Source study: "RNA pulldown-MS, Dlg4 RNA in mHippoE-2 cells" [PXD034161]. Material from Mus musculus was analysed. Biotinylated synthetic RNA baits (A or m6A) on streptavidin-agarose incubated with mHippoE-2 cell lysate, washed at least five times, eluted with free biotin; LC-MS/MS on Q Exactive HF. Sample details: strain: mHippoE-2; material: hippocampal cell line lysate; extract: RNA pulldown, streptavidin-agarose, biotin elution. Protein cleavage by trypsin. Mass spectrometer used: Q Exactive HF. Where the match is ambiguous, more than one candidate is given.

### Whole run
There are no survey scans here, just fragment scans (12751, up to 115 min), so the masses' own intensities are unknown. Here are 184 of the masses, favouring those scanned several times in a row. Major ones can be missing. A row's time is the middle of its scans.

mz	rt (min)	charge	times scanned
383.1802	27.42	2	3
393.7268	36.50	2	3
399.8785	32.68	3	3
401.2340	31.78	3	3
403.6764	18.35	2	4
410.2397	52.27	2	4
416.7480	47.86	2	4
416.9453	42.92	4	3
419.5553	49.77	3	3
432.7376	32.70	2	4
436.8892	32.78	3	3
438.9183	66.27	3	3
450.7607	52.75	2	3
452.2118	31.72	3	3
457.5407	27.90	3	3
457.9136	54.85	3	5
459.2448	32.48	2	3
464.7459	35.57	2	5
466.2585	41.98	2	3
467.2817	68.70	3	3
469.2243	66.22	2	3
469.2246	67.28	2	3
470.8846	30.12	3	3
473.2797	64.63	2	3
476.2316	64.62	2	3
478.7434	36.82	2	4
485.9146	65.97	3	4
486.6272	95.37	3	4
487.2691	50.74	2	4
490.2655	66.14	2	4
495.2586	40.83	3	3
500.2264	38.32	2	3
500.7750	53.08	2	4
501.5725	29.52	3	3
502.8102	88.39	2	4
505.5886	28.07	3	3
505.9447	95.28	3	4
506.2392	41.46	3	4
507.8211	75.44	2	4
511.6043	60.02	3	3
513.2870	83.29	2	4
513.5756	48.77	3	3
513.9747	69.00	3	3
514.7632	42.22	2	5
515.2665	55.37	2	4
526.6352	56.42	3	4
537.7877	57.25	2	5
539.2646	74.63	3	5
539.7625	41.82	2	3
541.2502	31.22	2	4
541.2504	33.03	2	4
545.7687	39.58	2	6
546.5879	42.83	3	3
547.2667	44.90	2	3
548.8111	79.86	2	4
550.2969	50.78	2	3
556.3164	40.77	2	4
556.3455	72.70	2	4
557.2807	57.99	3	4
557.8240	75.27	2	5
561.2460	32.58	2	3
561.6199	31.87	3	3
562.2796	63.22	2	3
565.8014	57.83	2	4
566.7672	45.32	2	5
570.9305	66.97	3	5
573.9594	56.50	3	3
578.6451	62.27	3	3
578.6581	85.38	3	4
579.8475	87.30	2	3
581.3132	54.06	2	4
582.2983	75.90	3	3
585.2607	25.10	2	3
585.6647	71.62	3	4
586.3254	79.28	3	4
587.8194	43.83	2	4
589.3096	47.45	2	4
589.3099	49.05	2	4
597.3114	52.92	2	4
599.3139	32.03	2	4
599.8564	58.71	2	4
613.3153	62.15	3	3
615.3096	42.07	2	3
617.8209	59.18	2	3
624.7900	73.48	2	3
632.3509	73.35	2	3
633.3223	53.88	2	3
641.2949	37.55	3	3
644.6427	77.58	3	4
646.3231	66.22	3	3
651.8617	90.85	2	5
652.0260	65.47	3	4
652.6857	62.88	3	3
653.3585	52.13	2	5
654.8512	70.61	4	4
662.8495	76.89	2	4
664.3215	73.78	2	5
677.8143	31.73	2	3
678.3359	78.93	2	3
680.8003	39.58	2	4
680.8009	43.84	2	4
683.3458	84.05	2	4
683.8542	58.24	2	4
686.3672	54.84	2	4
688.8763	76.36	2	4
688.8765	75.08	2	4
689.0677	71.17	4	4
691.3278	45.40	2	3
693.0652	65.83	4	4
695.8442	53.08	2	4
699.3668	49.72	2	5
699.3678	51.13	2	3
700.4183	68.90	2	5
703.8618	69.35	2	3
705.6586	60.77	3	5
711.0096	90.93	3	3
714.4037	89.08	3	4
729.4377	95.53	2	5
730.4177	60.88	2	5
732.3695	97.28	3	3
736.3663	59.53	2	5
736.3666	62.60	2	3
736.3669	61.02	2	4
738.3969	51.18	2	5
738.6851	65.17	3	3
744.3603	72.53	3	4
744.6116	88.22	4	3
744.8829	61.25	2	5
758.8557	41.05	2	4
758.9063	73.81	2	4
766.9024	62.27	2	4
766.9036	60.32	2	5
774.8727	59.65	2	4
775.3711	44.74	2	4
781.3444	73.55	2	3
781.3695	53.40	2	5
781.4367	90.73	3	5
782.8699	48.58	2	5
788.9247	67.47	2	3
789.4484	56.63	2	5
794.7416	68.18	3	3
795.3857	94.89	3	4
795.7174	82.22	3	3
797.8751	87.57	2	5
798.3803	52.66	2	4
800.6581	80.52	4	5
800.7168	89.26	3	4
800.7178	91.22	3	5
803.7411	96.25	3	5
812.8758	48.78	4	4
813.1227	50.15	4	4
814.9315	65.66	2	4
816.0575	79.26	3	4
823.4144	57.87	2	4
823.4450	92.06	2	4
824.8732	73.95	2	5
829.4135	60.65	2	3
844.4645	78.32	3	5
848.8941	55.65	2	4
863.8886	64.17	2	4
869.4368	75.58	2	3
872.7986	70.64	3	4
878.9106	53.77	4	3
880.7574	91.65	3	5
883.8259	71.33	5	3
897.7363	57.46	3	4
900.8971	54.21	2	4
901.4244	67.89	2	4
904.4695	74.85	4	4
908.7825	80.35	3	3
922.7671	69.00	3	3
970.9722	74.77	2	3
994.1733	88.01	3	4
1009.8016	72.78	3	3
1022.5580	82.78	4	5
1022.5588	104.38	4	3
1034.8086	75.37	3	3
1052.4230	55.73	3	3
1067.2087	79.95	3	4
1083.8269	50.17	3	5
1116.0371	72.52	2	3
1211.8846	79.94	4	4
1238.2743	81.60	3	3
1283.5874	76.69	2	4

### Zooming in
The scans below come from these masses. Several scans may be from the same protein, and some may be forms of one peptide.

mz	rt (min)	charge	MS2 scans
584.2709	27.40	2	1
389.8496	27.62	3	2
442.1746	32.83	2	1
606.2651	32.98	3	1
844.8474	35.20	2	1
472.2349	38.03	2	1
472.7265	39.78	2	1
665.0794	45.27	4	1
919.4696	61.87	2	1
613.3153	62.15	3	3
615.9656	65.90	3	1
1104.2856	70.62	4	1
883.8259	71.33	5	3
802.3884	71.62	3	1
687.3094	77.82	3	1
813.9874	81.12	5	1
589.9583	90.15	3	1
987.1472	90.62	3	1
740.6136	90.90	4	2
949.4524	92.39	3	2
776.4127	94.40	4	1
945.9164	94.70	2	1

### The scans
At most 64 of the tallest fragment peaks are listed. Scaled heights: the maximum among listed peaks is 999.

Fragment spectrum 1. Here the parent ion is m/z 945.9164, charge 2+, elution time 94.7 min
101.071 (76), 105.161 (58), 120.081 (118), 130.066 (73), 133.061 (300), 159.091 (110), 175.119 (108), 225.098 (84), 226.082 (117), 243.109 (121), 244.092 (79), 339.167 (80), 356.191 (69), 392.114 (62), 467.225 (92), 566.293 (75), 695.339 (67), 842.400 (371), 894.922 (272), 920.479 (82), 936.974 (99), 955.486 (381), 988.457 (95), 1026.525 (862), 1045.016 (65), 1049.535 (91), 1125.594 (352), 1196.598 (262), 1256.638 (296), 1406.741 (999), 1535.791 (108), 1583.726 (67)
Annotated peaks:
* 175.119 = y1
* 566.293 = y4
* 695.339 = y5
* 842.400 = y6
* 955.486 = y7
* 1026.525 = y8
* 1125.594 = y9
* 1256.638 = y10
* 244.092 = b2
* 226.082 = b2-18
* 392.114 = internal DEM[Oxidation]
* 120.081 = imm. F
ID: NEDEM[Oxidation]MVAIFEYIDR
Confidence: 98%
Source protein: 5'-3' exoribonuclease 2 (Xrn2, Q9DBR1)

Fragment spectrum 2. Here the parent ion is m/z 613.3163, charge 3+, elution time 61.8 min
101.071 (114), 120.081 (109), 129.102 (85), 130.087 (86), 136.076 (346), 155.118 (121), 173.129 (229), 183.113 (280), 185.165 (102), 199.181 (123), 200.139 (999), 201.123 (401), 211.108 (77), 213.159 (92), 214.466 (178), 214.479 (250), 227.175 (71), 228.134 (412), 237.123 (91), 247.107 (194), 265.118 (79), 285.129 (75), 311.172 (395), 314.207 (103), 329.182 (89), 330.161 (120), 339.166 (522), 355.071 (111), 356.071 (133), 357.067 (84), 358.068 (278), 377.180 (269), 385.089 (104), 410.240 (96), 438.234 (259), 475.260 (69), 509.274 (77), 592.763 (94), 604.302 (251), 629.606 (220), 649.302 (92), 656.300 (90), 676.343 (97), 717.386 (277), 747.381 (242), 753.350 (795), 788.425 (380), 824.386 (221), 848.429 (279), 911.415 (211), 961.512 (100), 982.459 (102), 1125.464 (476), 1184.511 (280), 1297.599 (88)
Annotated peaks:
* 656.300 = y6
* 753.350 = y7
* 377.180 = y7(2+)
* 824.386 = y8
* 911.415 = y9
* 982.459 = y10
* 1184.511 = y12
* 592.763 = y12(2+)
* 1297.599 = y13
* 649.302 = y13(2+)
* 228.134 = b2
* 329.182 = b3
* 129.102 = y1-18
* 130.087 = y1-17
* 211.108 = b2-17
* 311.172 = b3-18
* 410.240 = b4-18
* 200.139 = a2
* 314.207 = internal LTV
ID: NLTVILSDASAPGEGEHK
Confidence: 99%
Source protein: 5'-3' exoribonuclease 2 (Xrn2, Q9DBR1)

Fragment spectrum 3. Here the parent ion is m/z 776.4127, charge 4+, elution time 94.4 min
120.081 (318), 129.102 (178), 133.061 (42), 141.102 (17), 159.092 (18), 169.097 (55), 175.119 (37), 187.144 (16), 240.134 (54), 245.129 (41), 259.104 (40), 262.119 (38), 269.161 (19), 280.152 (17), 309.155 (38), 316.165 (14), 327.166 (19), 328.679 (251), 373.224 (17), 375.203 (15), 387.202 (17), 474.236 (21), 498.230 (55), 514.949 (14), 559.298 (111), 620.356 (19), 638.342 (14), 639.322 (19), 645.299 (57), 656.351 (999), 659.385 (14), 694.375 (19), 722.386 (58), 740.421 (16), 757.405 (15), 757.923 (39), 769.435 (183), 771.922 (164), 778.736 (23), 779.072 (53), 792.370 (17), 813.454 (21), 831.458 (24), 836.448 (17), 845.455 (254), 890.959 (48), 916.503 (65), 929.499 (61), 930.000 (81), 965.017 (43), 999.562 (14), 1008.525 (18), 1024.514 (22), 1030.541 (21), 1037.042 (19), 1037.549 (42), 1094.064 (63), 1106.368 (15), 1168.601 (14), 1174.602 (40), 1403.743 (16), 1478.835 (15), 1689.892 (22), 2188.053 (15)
Annotated peaks:
* 175.119 = y1
* 559.298 = y4
* 280.152 = y4(2+)
* 656.351 = y5
* 328.679 = y5(2+)
* 769.435 = y6
* 916.503 = y7
* 1030.541 = y8
* 1174.602 = y10
* 659.385 = b6
* 620.356 = b11(2+)
* 722.386 = b13(2+)
* 771.922 = b14(2+)
* 514.949 = b14(3+)
* 1689.892 = b15
* 845.455 = b15(2+)
* 929.499 = b17(2+)
* 965.017 = b18(2+)
* 1008.525 = b19(2+)
* 1037.042 = b20(2+)
* 1094.064 = b21(2+)
* 778.736 = b22(3+)
* 638.342 = y5-18
* 639.322 = y5-17
* 269.161 = b3-18
* 1478.835 = b14-64
* 836.448 = b15-18(2+)
* 141.102 = internal PA-28
* 169.097 = internal PA
* 240.134 = internal PAA
* 245.129 = internal PF
* 259.104 = internal SGN
* 262.119 = internal NF
* 316.165 = internal FPA
* 327.166 = internal PAAS
* 373.224 = internal KPF
* 375.203 = internal NFL
* 387.202 = internal FPAA
* 498.230 = internal PAASGN
* 120.081 = imm. F
* 159.092 = imm. W
* 779.072 = b22(3+)+i
* 930.000 = b17(2+)+i
* 1037.549 = b20(2+)+i
ID: GTKPFKPLEQLM[Oxidation]GVFPAASGNFLPPTWR
Confidence: 99%
Source protein: 5'-3' exoribonuclease 2 (Xrn2, Q9DBR1)

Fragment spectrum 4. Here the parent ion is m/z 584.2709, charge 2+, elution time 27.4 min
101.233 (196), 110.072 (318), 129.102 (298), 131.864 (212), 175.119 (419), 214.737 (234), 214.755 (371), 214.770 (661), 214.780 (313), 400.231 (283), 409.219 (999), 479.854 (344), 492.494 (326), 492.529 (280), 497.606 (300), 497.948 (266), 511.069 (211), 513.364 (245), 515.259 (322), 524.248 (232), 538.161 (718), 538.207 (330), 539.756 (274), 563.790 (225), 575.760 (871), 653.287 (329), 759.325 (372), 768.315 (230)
Annotated peaks:
* 175.119 = y1
* 409.219 = y3
* 524.248 = y4
* 653.287 = y5
* 768.315 = y6
* 400.231 = b3
* 515.259 = b4
* 759.325 = b6
* 575.760 = precursor-17(2+)
ID: RKDDEDSFR
Confidence: 99%
Source protein: 5'-3' exoribonuclease 2 (Xrn2, Q9DBR1)

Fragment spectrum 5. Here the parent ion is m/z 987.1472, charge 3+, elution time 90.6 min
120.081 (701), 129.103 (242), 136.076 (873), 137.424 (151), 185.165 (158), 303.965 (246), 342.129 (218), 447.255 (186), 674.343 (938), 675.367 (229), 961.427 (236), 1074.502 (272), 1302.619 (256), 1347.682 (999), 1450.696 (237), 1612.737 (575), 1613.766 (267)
Annotated peaks:
* 447.255 = y4
* 675.367 = y6
* 1347.682 = y12
* 674.343 = y12(2+)
* 961.427 = b9
* 1074.502 = b10
* 1302.619 = b12
* 1612.737 = b14
* 129.103 = y1-18
* 342.129 = internal PED
* 120.081 = imm. F
* 136.076 = imm. Y
ID: KLMSDPDSSIIDFYPEDFAIDLN[Deamidated]GKK
Confidence: 35%
Source protein: 5'-3' exoribonuclease 2 (Xrn2, Q9DBR1), if the peptide is right

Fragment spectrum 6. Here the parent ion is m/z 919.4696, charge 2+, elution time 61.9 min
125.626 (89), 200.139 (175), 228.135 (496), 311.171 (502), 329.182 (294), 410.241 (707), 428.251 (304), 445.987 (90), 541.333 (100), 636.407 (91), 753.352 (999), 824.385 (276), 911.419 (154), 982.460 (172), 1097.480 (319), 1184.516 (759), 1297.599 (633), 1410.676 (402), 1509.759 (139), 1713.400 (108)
The same neutral mass as scan 2, in a different charge state and at about the same time. Recurring here: scan 2's b2, b3, y7, y8, y9, y10, y12 and y13.
Annotated peaks:
* 753.352 = y7
* 824.385 = y8
* 911.419 = y9
* 982.460 = y10
* 1097.480 = y11
* 1184.516 = y12
* 1297.599 = y13
* 1410.676 = y14
* 1509.759 = y15
* 228.135 = b2
* 329.182 = b3
* 428.251 = b4
* 541.333 = b5
* 311.171 = b3-18
* 410.241 = b4-18
* 636.407 = b6-18
* 200.139 = a2
ID: NLTVILSDASAPGEGEHK
Confidence: 99%
Source protein: 5'-3' exoribonuclease 2 (Xrn2, Q9DBR1)

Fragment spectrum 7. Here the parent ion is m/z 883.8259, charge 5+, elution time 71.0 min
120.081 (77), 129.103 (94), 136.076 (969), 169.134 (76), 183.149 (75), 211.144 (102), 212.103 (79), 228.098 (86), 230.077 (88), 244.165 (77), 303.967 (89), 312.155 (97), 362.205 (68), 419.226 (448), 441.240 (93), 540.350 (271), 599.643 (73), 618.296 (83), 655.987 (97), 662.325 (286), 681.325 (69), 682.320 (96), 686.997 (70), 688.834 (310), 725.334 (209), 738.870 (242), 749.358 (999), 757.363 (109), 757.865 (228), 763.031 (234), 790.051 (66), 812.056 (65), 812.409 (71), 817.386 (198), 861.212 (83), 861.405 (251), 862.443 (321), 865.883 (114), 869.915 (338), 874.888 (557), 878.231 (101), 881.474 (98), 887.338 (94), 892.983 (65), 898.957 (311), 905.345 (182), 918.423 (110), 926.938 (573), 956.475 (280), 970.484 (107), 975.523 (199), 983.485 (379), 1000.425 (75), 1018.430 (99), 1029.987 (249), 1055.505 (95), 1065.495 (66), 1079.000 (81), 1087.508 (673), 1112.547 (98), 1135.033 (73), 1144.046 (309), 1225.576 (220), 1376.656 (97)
Annotated peaks:
* 244.165 = y2
* 540.350 = y5
* 881.474 = y8
* 441.240 = y8(2+)
* 1376.656 = y12
* 688.834 = y12(2+)
* 757.363 = y13(2+)
* 898.957 = y16(2+)
* 599.643 = y16(3+)
* 956.475 = y17(2+)
* 1029.987 = y18(2+)
* 686.997 = y18(3+)
* 1087.508 = y19(2+)
* 725.334 = y19(3+)
* 1144.046 = y20(2+)
* 763.031 = y20(3+)
* 1225.576 = y21(2+)
* 817.386 = y21(3+)
* 861.212 = y38(5+)
* 211.144 = b2
* 738.870 = b14(2+)
* 812.409 = b15(2+)
* 869.915 = b16(2+)
* 926.938 = b17(2+)
* 983.485 = b18(2+)
* 129.103 = y1-18
* 1055.505 = y19-64(2+)
* 1079.000 = y19-17(2+)
* 1135.033 = y20-18(2+)
* 861.405 = b16-17(2+)
* 918.423 = b17-17(2+)
* 1112.547 = b20-18(2+)
* 183.149 = a2
* 212.103 = internal PN
* 230.077 = internal ND
* 312.155 = internal PVD
* 120.081 = imm. F
* 136.076 = imm. Y
ID: IPVDASKPNPNDVEFDNLYLDM[Oxidation]N[Deamidated]GIIHPC[Carbamidomethyl]THPEDKPAPK
Confidence: 90%
Source protein: 5'-3' exoribonuclease 2 (Xrn2, Q9DBR1)

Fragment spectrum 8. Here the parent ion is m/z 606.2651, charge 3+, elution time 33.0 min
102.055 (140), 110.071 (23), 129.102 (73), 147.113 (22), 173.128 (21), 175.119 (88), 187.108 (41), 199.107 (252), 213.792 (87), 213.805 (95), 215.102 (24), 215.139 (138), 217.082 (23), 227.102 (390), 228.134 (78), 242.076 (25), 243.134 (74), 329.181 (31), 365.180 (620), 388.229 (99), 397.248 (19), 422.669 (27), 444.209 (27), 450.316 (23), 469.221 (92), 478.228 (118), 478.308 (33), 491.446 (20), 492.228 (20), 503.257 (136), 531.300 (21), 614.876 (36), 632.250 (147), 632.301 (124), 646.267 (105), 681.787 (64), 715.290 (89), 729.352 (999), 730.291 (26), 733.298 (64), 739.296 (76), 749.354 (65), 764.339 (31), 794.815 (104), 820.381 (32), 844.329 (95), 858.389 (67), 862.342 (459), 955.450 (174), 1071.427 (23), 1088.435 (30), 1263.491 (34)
Annotated peaks:
* 175.119 = y1
* 388.229 = y3
* 503.257 = y4
* 632.301 = y5
* 729.352 = y6
* 365.180 = y6(2+)
* 858.389 = y7
* 955.450 = y8
* 478.228 = y8(2+)
* 329.181 = b3
* 444.209 = b4
* 646.267 = b6
* 733.298 = b7
* 862.342 = b8
* 1088.435 = b10
* 715.290 = b13(2+)
* 469.221 = y8-18(2+)
* 844.329 = b8-18
* 422.669 = b8-18(2+)
* 199.107 = internal EP-28
* 217.082 = internal SE
* 227.102 = internal EP
* 102.055 = imm. E
ID: KAEDSDSEPEPEDNVR
Confidence: 99%
Source protein: 5'-3' exoribonuclease 2 (Xrn2, Q9DBR1)

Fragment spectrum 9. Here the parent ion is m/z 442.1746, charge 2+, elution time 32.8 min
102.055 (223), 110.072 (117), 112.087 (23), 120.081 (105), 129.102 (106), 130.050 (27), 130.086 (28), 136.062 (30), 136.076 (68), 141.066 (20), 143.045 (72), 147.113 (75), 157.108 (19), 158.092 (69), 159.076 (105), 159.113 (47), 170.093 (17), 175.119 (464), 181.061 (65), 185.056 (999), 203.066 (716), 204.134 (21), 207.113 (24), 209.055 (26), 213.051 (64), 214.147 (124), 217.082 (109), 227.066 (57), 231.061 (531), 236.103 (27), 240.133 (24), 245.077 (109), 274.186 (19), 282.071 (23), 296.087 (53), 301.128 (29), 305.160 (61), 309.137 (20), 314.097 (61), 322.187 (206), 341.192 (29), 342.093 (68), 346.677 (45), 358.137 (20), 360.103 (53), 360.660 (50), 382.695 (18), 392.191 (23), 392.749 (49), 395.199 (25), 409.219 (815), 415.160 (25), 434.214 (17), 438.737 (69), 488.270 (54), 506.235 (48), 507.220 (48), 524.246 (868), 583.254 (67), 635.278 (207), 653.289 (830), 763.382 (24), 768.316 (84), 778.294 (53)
Compared with scan 4, this peptide measures about 284.19 Da lighter. Recurring here: scan 4's y1, y3, y4, y5 and y6. Moved by the same mass: that scan's b4 to 231.061 (b2 here).
Annotated peaks:
* 175.119 = y1
* 322.187 = y2
* 409.219 = y3
* 524.246 = y4
* 653.289 = y5
* 768.316 = y6
* 231.061 = b2
* 360.103 = b3
* 157.108 = y1-18
* 158.092 = y1-17
* 305.160 = y2-17
* 392.191 = y3-17
* 506.235 = y4-18
* 507.220 = y4-17
* 635.278 = y5-18
* 213.051 = b2-18
* 342.093 = b3-18
* 203.066 = a2
* 217.082 = internal DE-28
* 227.066 = internal DE-18
* 245.077 = internal DE
* 102.055 = imm. E
* 112.087 = imm. R-17
* 120.081 = imm. F
ID: DDEDSFR
Confidence: 99%
Source protein: 5'-3' exoribonuclease 2 (Xrn2, Q9DBR1)

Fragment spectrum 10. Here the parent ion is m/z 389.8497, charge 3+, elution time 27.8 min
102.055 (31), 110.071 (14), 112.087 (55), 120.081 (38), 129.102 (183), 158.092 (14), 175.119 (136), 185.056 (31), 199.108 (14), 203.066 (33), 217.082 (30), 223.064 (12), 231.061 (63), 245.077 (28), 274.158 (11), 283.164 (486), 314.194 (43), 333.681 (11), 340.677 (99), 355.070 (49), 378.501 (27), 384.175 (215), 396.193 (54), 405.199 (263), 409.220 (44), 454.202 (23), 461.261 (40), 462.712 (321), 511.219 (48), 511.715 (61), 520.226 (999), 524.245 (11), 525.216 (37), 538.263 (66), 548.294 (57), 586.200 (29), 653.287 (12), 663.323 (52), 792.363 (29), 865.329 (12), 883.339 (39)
Annotated peaks:
* 175.119 = y1
* 283.164 = y4(2+)
* 340.677 = y5(2+)
* 405.199 = y6(2+)
* 462.712 = y7(2+)
* 520.226 = y8(2+)
* 158.092 = y1-17
* 314.194 = y2-17
* 461.261 = y3-17
* 548.294 = y4-17
* 274.158 = y4-18(2+)
* 663.323 = y5-17
* 792.363 = y6-17
* 396.193 = y6-18(2+)
* 454.202 = y7-17(2+)
* 511.219 = y8-18(2+)
* 511.715 = y8-17(2+)
* 586.200 = b5-17
* 384.175 = precursor-17(3+)
* 185.056 = internal DS-18
* 203.066 = internal DS
* 217.082 = internal DE-28
* 231.061 = internal DD
* 245.077 = internal DE
* 102.055 = imm. E
* 112.087 = imm. R-17
* 120.081 = imm. F
ID: KDDEDSFRR
Confidence: 99%
Source protein: 5'-3' exoribonuclease 2 (Xrn2, Q9DBR1)

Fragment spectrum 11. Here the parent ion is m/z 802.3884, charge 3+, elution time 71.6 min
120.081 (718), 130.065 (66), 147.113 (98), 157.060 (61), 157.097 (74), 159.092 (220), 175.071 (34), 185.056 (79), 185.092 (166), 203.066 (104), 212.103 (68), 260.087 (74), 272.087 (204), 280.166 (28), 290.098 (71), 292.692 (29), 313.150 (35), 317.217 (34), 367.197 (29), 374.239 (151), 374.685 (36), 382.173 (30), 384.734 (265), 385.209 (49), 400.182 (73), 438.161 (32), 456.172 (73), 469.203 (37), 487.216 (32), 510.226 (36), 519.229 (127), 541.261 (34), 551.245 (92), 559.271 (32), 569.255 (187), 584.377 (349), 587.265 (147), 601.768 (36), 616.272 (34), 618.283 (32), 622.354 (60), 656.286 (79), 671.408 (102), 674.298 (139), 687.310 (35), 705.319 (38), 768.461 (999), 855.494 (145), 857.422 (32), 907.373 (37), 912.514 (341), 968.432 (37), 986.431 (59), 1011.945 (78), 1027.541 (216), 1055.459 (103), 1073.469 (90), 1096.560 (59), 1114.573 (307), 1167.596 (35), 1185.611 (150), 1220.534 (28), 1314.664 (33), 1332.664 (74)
Annotated peaks:
* 147.113 = y1
* 317.217 = y3
* 374.239 = y4
* 584.377 = y6
* 292.692 = y6(2+)
* 671.408 = y7
* 768.461 = y8
* 384.734 = y8(2+)
* 855.494 = y9
* 912.514 = y10
* 1027.541 = y11
* 1114.573 = y12
* 1185.611 = y13
* 203.066 = b2
* 290.098 = b3
* 587.265 = b6
* 674.298 = b7
* 1073.469 = b11
* 1220.534 = b12
* 1096.560 = y12-18
* 1167.596 = y13-18
* 1314.664 = y14-18
* 857.422 = y18-18(2+)
* 185.056 = b2-18
* 272.087 = b3-18
* 456.172 = b5-18
* 569.255 = b6-18
* 656.286 = b7-18
* 968.432 = b10-18
* 1055.459 = b11-18
* 175.071 = a2
* 559.271 = a6
* 157.097 = internal SP-28
* 185.092 = internal SP
* 212.103 = internal PN
* 260.087 = internal SDG
* 313.150 = internal PNT
* 385.209 = internal SPSI
* 400.182 = internal SPNT
* 618.283 = internal PNTSFA
* 120.081 = imm. F
ID: N[Deamidated]SSPSISPNTSFASDGSPSPLGGIK
Confidence: 99%
Source protein: 5'-3' exoribonuclease 2 (Xrn2, Q9DBR1)

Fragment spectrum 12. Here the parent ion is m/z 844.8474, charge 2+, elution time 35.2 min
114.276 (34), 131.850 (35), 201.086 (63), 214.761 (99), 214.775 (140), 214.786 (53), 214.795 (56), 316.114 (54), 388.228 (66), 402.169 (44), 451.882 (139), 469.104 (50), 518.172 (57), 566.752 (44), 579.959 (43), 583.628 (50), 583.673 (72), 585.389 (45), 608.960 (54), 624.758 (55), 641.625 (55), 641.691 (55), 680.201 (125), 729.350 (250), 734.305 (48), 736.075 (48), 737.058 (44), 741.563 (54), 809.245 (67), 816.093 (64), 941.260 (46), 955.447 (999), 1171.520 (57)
Against scan 8, this peptide measures about 128.09 Da lighter. The peaks in common include that scan's y3, y6 and y8. Moved by the same mass: scan 8's b3 to 201.086 (b2 here), b4 to 316.114 (b3 here), b6 to 518.172 (b5 here).
Annotated peaks:
* 388.228 = y3
* 729.350 = y6
* 955.447 = y8
* 1171.520 = y10
* 201.086 = b2
* 316.114 = b3
* 518.172 = b5
ID: AEDSDSEPEPEDNVR
Confidence: 90%
Source protein: 5'-3' exoribonuclease 2 (Xrn2, Q9DBR1)

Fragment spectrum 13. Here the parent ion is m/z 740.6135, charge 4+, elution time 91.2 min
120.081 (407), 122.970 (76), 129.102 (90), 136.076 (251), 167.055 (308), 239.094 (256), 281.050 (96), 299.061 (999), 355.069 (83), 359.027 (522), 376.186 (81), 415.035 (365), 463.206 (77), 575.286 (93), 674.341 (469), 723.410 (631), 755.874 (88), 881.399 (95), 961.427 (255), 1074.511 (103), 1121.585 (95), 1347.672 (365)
Annotated peaks:
* 1121.585 = y10
* 1347.672 = y12
* 674.341 = y12(2+)
* 755.874 = y13(2+)
* 575.286 = b5
* 961.427 = b9
* 1074.511 = b10
* 129.102 = y1-18
* 376.186 = internal IDF
* 120.081 = imm. F
* 136.076 = imm. Y
ID: KLMSDPDSSIIDFYPEDFAIDLN[Deamidated]GKK
Confidence: 50%
Source protein: 5'-3' exoribonuclease 2 (Xrn2, Q9DBR1), if the peptide is right

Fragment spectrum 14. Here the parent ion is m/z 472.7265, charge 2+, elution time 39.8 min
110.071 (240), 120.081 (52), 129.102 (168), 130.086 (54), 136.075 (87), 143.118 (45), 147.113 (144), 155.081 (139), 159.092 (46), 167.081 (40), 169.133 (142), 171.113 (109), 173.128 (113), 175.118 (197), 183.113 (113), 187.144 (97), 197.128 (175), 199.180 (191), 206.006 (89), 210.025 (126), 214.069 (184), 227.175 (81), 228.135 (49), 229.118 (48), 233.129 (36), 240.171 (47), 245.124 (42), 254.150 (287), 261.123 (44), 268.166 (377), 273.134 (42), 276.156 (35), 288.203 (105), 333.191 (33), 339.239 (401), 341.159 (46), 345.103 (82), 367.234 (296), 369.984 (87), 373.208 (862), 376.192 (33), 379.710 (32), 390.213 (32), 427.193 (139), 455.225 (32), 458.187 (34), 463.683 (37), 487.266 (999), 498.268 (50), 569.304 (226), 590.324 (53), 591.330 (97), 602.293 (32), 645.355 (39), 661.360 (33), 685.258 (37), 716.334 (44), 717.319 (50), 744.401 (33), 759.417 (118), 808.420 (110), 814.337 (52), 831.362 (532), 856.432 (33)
Annotated peaks:
* 147.113 = y1
* 333.191 = y2
* 390.213 = y3
* 487.266 = y4
* 602.293 = y5
* 716.334 = y6
* 831.362 = y7
* 229.118 = b2
* 458.187 = b4
* 129.102 = y1-18
* 130.086 = y1-17
* 814.337 = y7-17
* 341.159 = internal PGW
* 345.103 = internal N[Deamidated]ND
* 159.092 = imm. W
ID: LN[Deamidated]NDPGWK
Confidence: 80%
Other candidates: LNN[Deamidated]DPGWK (confidence 15%)
Positional isomers that this scan does not fully resolve.
Source protein: 5'-3' exoribonuclease 2 (Xrn2, Q9DBR1)

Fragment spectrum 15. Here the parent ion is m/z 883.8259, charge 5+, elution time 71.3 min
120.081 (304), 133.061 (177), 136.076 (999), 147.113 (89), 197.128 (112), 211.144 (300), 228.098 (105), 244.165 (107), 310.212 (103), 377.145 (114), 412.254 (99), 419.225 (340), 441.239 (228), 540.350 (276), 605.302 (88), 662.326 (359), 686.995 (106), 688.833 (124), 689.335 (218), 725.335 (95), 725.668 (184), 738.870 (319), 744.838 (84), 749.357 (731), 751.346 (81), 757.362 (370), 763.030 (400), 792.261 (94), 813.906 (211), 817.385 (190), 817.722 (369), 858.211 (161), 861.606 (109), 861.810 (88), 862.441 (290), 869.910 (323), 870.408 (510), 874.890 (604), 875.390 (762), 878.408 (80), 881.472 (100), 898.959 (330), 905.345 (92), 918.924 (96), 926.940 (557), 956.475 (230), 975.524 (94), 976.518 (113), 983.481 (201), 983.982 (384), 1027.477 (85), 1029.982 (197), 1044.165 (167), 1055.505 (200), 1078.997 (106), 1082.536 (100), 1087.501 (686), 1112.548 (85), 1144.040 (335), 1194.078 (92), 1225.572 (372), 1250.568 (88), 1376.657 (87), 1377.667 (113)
Same precursor as scan 7 and at about the same time. Recurring here: scan 7's y18(2+), y18(3+), y19(2+), y19(3+), y20(2+), y20(3+), y21(2+) and y21(3+).
Annotated peaks:
* 147.113 = y1
* 244.165 = y2
* 412.254 = y4
* 540.350 = y5
* 881.472 = y8
* 441.239 = y8(2+)
* 1376.657 = y12
* 688.833 = y12(2+)
* 757.362 = y13(2+)
* 813.906 = y14(2+)
* 898.959 = y16(2+)
* 956.475 = y17(2+)
* 1029.982 = y18(2+)
* 686.995 = y18(3+)
* 1087.501 = y19(2+)
* 725.335 = y19(3+)
* 1144.040 = y20(2+)
* 763.030 = y20(3+)
* 1225.572 = y21(2+)
* 817.385 = y21(3+)
* 211.144 = b2
* 310.212 = b3
* 738.870 = b14(2+)
* 869.910 = b16(2+)
* 926.940 = b17(2+)
* 983.481 = b18(2+)
* 1055.505 = y19-64(2+)
* 1078.997 = y19-17(2+)
* 1112.548 = b20-18(2+)
* 197.128 = internal PV
* 377.145 = internal FDN
* 120.081 = imm. F
* 136.076 = imm. Y
* 725.668 = y19(3+)+i
* 817.722 = y21(3+)+i
* 870.408 = b16(2+)+i
* 983.982 = b18(2+)+i
* 1377.667 = y12+i
ID: IPVDASKPNPNDVEFDNLYLDM[Oxidation]N[Deamidated]GIIHPC[Carbamidomethyl]THPEDKPAPK
Confidence: 98%
Source protein: 5'-3' exoribonuclease 2 (Xrn2, Q9DBR1)

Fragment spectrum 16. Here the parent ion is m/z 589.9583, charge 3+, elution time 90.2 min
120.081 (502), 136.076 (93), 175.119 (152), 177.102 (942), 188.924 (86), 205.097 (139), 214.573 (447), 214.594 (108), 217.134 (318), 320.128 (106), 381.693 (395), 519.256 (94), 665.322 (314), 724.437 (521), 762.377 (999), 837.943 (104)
Annotated peaks:
* 175.119 = y1
* 665.322 = y5
* 381.693 = y6(2+)
* 762.377 = b7
* 320.128 = internal TM[Oxidation]A
* 120.081 = imm. F
ID: ELTM[Oxidation]ASLPFPFDVER
Confidence: 90%
Source protein: 5'-3' exoribonuclease 2 (Xrn2, Q9DBR1)

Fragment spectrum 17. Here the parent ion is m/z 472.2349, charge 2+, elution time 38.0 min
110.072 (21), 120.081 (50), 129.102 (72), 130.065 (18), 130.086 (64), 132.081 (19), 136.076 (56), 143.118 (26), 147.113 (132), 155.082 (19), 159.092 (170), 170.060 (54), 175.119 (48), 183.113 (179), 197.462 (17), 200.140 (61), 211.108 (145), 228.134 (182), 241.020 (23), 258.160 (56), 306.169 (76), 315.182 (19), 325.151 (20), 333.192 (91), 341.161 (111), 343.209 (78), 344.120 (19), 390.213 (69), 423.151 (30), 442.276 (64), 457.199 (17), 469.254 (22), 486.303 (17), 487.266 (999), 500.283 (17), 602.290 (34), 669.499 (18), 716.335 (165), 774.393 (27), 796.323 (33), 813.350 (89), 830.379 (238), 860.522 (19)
Annotated peaks:
* 147.113 = y1
* 333.192 = y2
* 390.213 = y3
* 487.266 = y4
* 602.290 = y5
* 716.335 = y6
* 830.379 = y7
* 228.134 = b2
* 457.199 = b4
* 129.102 = y1-18
* 130.086 = y1-17
* 315.182 = y2-18
* 469.254 = y4-18
* 813.350 = y7-17
* 211.108 = b2-17
* 325.151 = b3-17
* 200.140 = a2
* 155.082 = internal PG
* 341.161 = internal PGW
* 344.120 = internal NND
* 159.092 = imm. W
ID: LNNDPGWK
Confidence: 99%
Source protein: 5'-3' exoribonuclease 2 (Xrn2, Q9DBR1)

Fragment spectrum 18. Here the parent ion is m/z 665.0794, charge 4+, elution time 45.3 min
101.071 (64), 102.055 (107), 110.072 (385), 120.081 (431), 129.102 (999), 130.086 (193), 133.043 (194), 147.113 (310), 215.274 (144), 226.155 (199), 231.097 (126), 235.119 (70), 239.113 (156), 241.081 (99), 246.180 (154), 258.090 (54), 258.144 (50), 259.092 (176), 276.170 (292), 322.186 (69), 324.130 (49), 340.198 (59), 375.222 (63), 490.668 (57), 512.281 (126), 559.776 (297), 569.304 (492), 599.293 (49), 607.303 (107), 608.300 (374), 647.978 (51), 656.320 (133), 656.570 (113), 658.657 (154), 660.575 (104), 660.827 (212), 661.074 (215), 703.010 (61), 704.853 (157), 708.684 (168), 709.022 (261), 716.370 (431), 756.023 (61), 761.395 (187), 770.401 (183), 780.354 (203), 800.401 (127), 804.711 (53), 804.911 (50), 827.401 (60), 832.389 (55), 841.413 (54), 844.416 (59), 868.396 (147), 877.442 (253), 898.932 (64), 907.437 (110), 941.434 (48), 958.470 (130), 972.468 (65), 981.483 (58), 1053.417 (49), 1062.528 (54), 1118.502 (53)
Annotated peaks:
* 147.113 = y1
* 246.180 = y2
* 375.222 = y3
* 512.281 = y4
* 569.304 = y5
* 716.370 = y6
* 958.470 = y8
* 1118.502 = y9
* 780.354 = y13(2+)
* 1062.528 = y18(2+)
* 708.684 = y18(3+)
* 800.401 = y20(3+)
* 259.092 = b2
* 770.401 = b13(2+)
* 907.437 = b15(2+)
* 647.978 = b16(3+)
* 804.711 = b20(3+)
* 129.102 = y1-18
* 130.086 = y1-17
* 827.401 = y7-17
* 241.081 = b2-18
* 704.853 = b12-18(2+)
* 761.395 = b13-18(2+)
* 841.413 = b14-18(2+)
* 102.055 = a1
* 231.097 = a2
* 660.575 = precursor-18(4+)
* 660.827 = precursor-17(4+)
* 226.155 = internal KP
* 258.090 = internal PC[Carbamidomethyl]
* 276.170 = internal FK
* 324.130 = internal GHE
* 340.198 = internal KPN
* 101.071 = imm. Q
* 110.072 = imm. H
* 120.081 = imm. F
* 133.043 = imm. C(cam)
* 661.074 = precursor-17(4+)+i
* 709.022 = y18(3+)+i
ID: EEFKPNKPKPC[Carbamidomethyl]ALC[Carbamidomethyl]NQFGHEVK
Confidence: 99%
Source protein: 5'-3' exoribonuclease 2 (Xrn2, Q9DBR1)

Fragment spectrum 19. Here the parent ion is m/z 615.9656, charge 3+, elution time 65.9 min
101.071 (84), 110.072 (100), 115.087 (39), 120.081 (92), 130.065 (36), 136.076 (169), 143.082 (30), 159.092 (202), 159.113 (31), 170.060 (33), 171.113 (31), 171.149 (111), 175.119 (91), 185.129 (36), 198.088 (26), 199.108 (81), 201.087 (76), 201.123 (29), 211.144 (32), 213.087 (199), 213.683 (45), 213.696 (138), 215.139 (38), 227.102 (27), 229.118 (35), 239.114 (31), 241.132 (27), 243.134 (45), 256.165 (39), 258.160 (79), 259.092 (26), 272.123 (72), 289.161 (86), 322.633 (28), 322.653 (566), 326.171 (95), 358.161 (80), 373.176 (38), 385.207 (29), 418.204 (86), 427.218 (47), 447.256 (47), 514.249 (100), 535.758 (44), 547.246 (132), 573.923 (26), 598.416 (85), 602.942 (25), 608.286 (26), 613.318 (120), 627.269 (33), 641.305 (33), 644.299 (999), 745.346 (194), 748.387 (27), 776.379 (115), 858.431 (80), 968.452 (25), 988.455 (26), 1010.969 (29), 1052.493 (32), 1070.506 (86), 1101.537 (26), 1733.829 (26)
Annotated peaks:
* 175.119 = y1
* 289.161 = y2
* 418.204 = y3
* 547.246 = y4
* 644.299 = y5
* 322.653 = y5(2+)
* 745.346 = y6
* 373.176 = y6(2+)
* 858.431 = y7
* 1070.506 = y9
* 535.758 = y9(2+)
* 143.082 = b2
* 256.165 = b3
* 385.207 = b4
* 514.249 = b5
* 613.318 = b6
* 776.379 = b7
* 988.455 = b9
* 1101.537 = b10
* 627.269 = y5-17
* 1052.493 = y9-18
* 608.286 = y10-18(2+)
* 115.087 = a2
* 748.387 = a7
* 171.113 = internal TP-28
* 185.129 = internal AL
* 199.108 = internal TP
* 201.123 = internal EV-28
* 213.087 = internal PD
* 215.139 = internal LT
* 227.102 = internal PE
* 229.118 = internal EV
* 243.134 = internal LE
* 259.092 = internal EE
* 326.171 = internal PDL
* 358.161 = internal EEV
* 427.218 = internal PDLT
* 136.076 = imm. Y
ID: AALEEVYPDLTPEENR
Confidence: 99%
Source protein: 5'-3' exoribonuclease 2 (Xrn2, Q9DBR1)

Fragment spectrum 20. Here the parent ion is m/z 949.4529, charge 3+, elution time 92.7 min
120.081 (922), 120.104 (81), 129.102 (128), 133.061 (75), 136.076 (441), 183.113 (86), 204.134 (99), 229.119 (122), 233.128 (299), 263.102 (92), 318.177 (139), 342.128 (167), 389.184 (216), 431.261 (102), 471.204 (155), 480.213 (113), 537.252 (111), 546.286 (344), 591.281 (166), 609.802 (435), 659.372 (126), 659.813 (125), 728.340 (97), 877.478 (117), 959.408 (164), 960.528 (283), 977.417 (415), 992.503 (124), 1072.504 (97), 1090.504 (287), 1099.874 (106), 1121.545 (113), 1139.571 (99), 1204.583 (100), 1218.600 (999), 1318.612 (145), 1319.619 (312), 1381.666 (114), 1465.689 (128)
Annotated peaks:
* 204.134 = y2
* 318.177 = y3
* 431.261 = y4
* 546.286 = y5
* 659.372 = y6
* 877.478 = y8
* 992.503 = y9
* 1121.545 = y10
* 1218.600 = y11
* 609.802 = y11(2+)
* 1381.666 = y12
* 591.281 = b5
* 977.417 = b9
* 1090.504 = b10
* 1318.612 = b12
* 659.813 = b12(2+)
* 1465.689 = b13
* 129.102 = y1-18
* 959.408 = b9-18
* 480.213 = b9-18(2+)
* 1072.504 = b10-18
* 229.119 = internal ID
* 263.102 = internal DF
* 342.128 = internal PED
* 120.081 = imm. F
* 136.076 = imm. Y
ID: KLM[Oxidation]SDPDSSIIDFYPEDFAIDLNGK
Confidence: 99%
Source protein: 5'-3' exoribonuclease 2 (Xrn2, Q9DBR1)

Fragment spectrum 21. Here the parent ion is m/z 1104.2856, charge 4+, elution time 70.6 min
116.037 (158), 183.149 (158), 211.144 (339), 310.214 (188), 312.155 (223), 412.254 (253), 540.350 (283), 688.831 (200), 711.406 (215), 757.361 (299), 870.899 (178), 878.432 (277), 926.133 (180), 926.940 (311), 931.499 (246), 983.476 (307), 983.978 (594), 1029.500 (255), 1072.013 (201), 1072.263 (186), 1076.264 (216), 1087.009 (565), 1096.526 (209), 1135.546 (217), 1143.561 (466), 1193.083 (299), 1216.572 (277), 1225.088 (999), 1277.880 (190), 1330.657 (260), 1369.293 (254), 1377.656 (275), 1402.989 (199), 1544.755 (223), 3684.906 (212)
Relative to scan 7, this peptide measures about 0.98 Da lighter. Shared peaks include that scan's b2, b17(2+), b18(2+), y5, y12(2+) and y13(2+). Shifted by that mass, divided by the ion's charge: scan 7's y18(2+) to 1029.500, y19(2+) to 1087.009, y20(2+) to 1143.561, y21(2+) to 1225.088.
Annotated peaks:
* 412.254 = y4
* 540.350 = y5
* 688.831 = y12(2+)
* 757.361 = y13(2+)
* 1029.500 = y18(2+)
* 1087.009 = y19(2+)
* 1143.561 = y20(2+)
* 1225.088 = y21(2+)
* 1330.657 = y35(3+)
* 211.144 = b2
* 310.214 = b3
* 711.406 = b7
* 926.940 = b17(2+)
* 983.476 = b18(2+)
* 1193.083 = y21-64(2+)
* 1216.572 = y21-17(2+)
* 183.149 = a2
* 312.155 = internal PVD
* 983.978 = b18(2+)+i
ID: IPVDASKPNPNDVEFDNLYLDM[Oxidation]NGIIHPC[Carbamidomethyl]THPEDKPAPK
Confidence: 90%
Source protein: 5'-3' exoribonuclease 2 (Xrn2, Q9DBR1)

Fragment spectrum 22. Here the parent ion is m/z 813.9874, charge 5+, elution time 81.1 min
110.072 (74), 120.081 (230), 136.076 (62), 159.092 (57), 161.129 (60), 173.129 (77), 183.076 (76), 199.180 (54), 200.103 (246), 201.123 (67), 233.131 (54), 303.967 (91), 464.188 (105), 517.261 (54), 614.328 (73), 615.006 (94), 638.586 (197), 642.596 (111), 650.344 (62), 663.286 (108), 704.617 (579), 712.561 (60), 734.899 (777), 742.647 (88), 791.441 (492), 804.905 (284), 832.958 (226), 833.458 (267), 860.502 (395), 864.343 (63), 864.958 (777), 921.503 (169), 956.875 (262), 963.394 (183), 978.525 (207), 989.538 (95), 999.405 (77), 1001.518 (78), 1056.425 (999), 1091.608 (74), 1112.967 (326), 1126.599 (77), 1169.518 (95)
Annotated peaks:
* 860.502 = y7
* 989.538 = y8
* 1126.599 = y9
* 614.328 = y10(2+)
* 734.899 = y13(2+)
* 791.441 = y14(2+)
* 864.958 = y15(2+)
* 921.503 = y16(2+)
* 200.103 = b2
* 663.286 = b6
* 963.394 = b17(2+)
* 642.596 = b17(3+)
* 1056.425 = b19(2+)
* 704.617 = b19(3+)
* 1112.967 = b20(2+)
* 1169.518 = b21(2+)
* 832.958 = y15-64(2+)
* 183.076 = b2-17
* 464.188 = internal PNHD
* 110.072 = imm. H
* 120.081 = imm. F
* 833.458 = y15-64(2+)+i
ID: AQPNHDPNTHHC[Carbamidomethyl]LC[Carbamidomethyl]GADADLIM[Oxidation]LGLATHEPNFTIIR
Confidence: 90%
Source protein: 5'-3' exoribonuclease 2 (Xrn2, Q9DBR1)

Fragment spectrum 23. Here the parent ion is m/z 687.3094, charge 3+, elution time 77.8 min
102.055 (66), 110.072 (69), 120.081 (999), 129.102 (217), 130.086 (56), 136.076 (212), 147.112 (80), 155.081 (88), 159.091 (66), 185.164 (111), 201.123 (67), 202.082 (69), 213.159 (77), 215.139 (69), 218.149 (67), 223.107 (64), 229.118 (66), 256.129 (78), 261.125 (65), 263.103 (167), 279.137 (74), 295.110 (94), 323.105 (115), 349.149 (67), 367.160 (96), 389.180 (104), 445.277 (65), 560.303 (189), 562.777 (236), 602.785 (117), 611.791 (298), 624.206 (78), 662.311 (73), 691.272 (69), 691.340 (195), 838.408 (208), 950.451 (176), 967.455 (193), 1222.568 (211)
Annotated peaks:
* 147.112 = y1
* 218.149 = y2
* 445.277 = y4
* 560.303 = y5
* 691.340 = y6
* 838.408 = y7
* 967.455 = y8
* 1222.568 = y11
* 611.791 = y11(2+)
* 662.311 = y12(2+)
* 263.103 = b2
* 624.206 = b5
* 129.102 = y1-18
* 130.086 = y1-17
* 201.123 = y2-17
* 602.785 = y11-18(2+)
* 155.081 = internal PG
* 202.082 = internal SN
* 215.139 = internal IT
* 256.129 = internal TPG
* 102.055 = imm. E
* 120.081 = imm. F
ID: FDSNC[Carbamidomethyl]ITPGTEFMDNLAK
Confidence: 99%
Source protein: 5'-3' exoribonuclease 2 (Xrn2, Q9DBR1)

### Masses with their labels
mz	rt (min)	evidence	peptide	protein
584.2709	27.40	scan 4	RKDDEDSFR	Xrn2
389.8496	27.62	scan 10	KDDEDSFRR	Xrn2
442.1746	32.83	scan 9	DDEDSFR	Xrn2
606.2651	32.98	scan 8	KAEDSDSEPEPEDNVR	Xrn2
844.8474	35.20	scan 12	AEDSDSEPEPEDNVR	Xrn2
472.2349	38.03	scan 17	LNNDPGWK	Xrn2
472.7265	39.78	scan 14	LN[Deamidated]NDPGWK (site uncertain)	Xrn2
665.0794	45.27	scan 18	EEFKPNKPKPC[Carbamidomethyl]ALC[Carbamidomethyl]NQFGHEVK	Xrn2
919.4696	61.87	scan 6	NLTVILSDASAPGEGEHK	Xrn2
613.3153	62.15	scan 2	NLTVILSDASAPGEGEHK	Xrn2
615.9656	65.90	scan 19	AALEEVYPDLTPEENR	Xrn2
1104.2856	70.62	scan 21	IPVDASKPNPNDVEFDNLYLDM[Oxidation]NGIIHPC[Carbamidomethyl]THPEDKPAPK	Xrn2
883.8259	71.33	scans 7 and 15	IPVDASKPNPNDVEFDNLYLDM[Oxidation]N[Deamidated]GIIHPC[Carbamidomethyl]THPEDKPAPK	Xrn2
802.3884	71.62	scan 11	N[Deamidated]SSPSISPNTSFASDGSPSPLGGIK	Xrn2
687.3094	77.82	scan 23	FDSNC[Carbamidomethyl]ITPGTEFMDNLAK	Xrn2
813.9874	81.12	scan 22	AQPNHDPNTHHC[Carbamidomethyl]LC[Carbamidomethyl]GADADLIM[Oxidation]LGLATHEPNFTIIR	Xrn2
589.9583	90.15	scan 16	ELTM[Oxidation]ASLPFPFDVER	Xrn2
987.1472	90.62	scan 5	KLMSDPDSSIIDFYPEDFAIDLN[Deamidated]GKK (only a guess)	Xrn2, if the peptide is right
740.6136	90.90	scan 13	KLMSDPDSSIIDFYPEDFAIDLN[Deamidated]GKK (uncertain)	Xrn2, if the peptide is right
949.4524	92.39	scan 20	KLM[Oxidation]SDPDSSIIDFYPEDFAIDLNGK	Xrn2
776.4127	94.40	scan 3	GTKPFKPLEQLM[Oxidation]GVFPAASGNFLPPTWR	Xrn2
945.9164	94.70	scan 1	NEDEM[Oxidation]MVAIFEYIDR	Xrn2

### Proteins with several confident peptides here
- Scans 1, 2, 3, 4, 6, 7, 8, 9, 10, 11, 12, 14, 15, 16, 17, 18, 19, 20, 21, 22 and 23: 17 peptides of 5'-3' exoribonuclease 2 (Xrn2, Q9DBR1). These scans cover residues 34-87, 155-172, 182-207, 217-274, 316-330, 407-416, 469-493, 495-510, 588-640 and 660-675 of its 951 residues. Scans 5 and 13 may belong here too.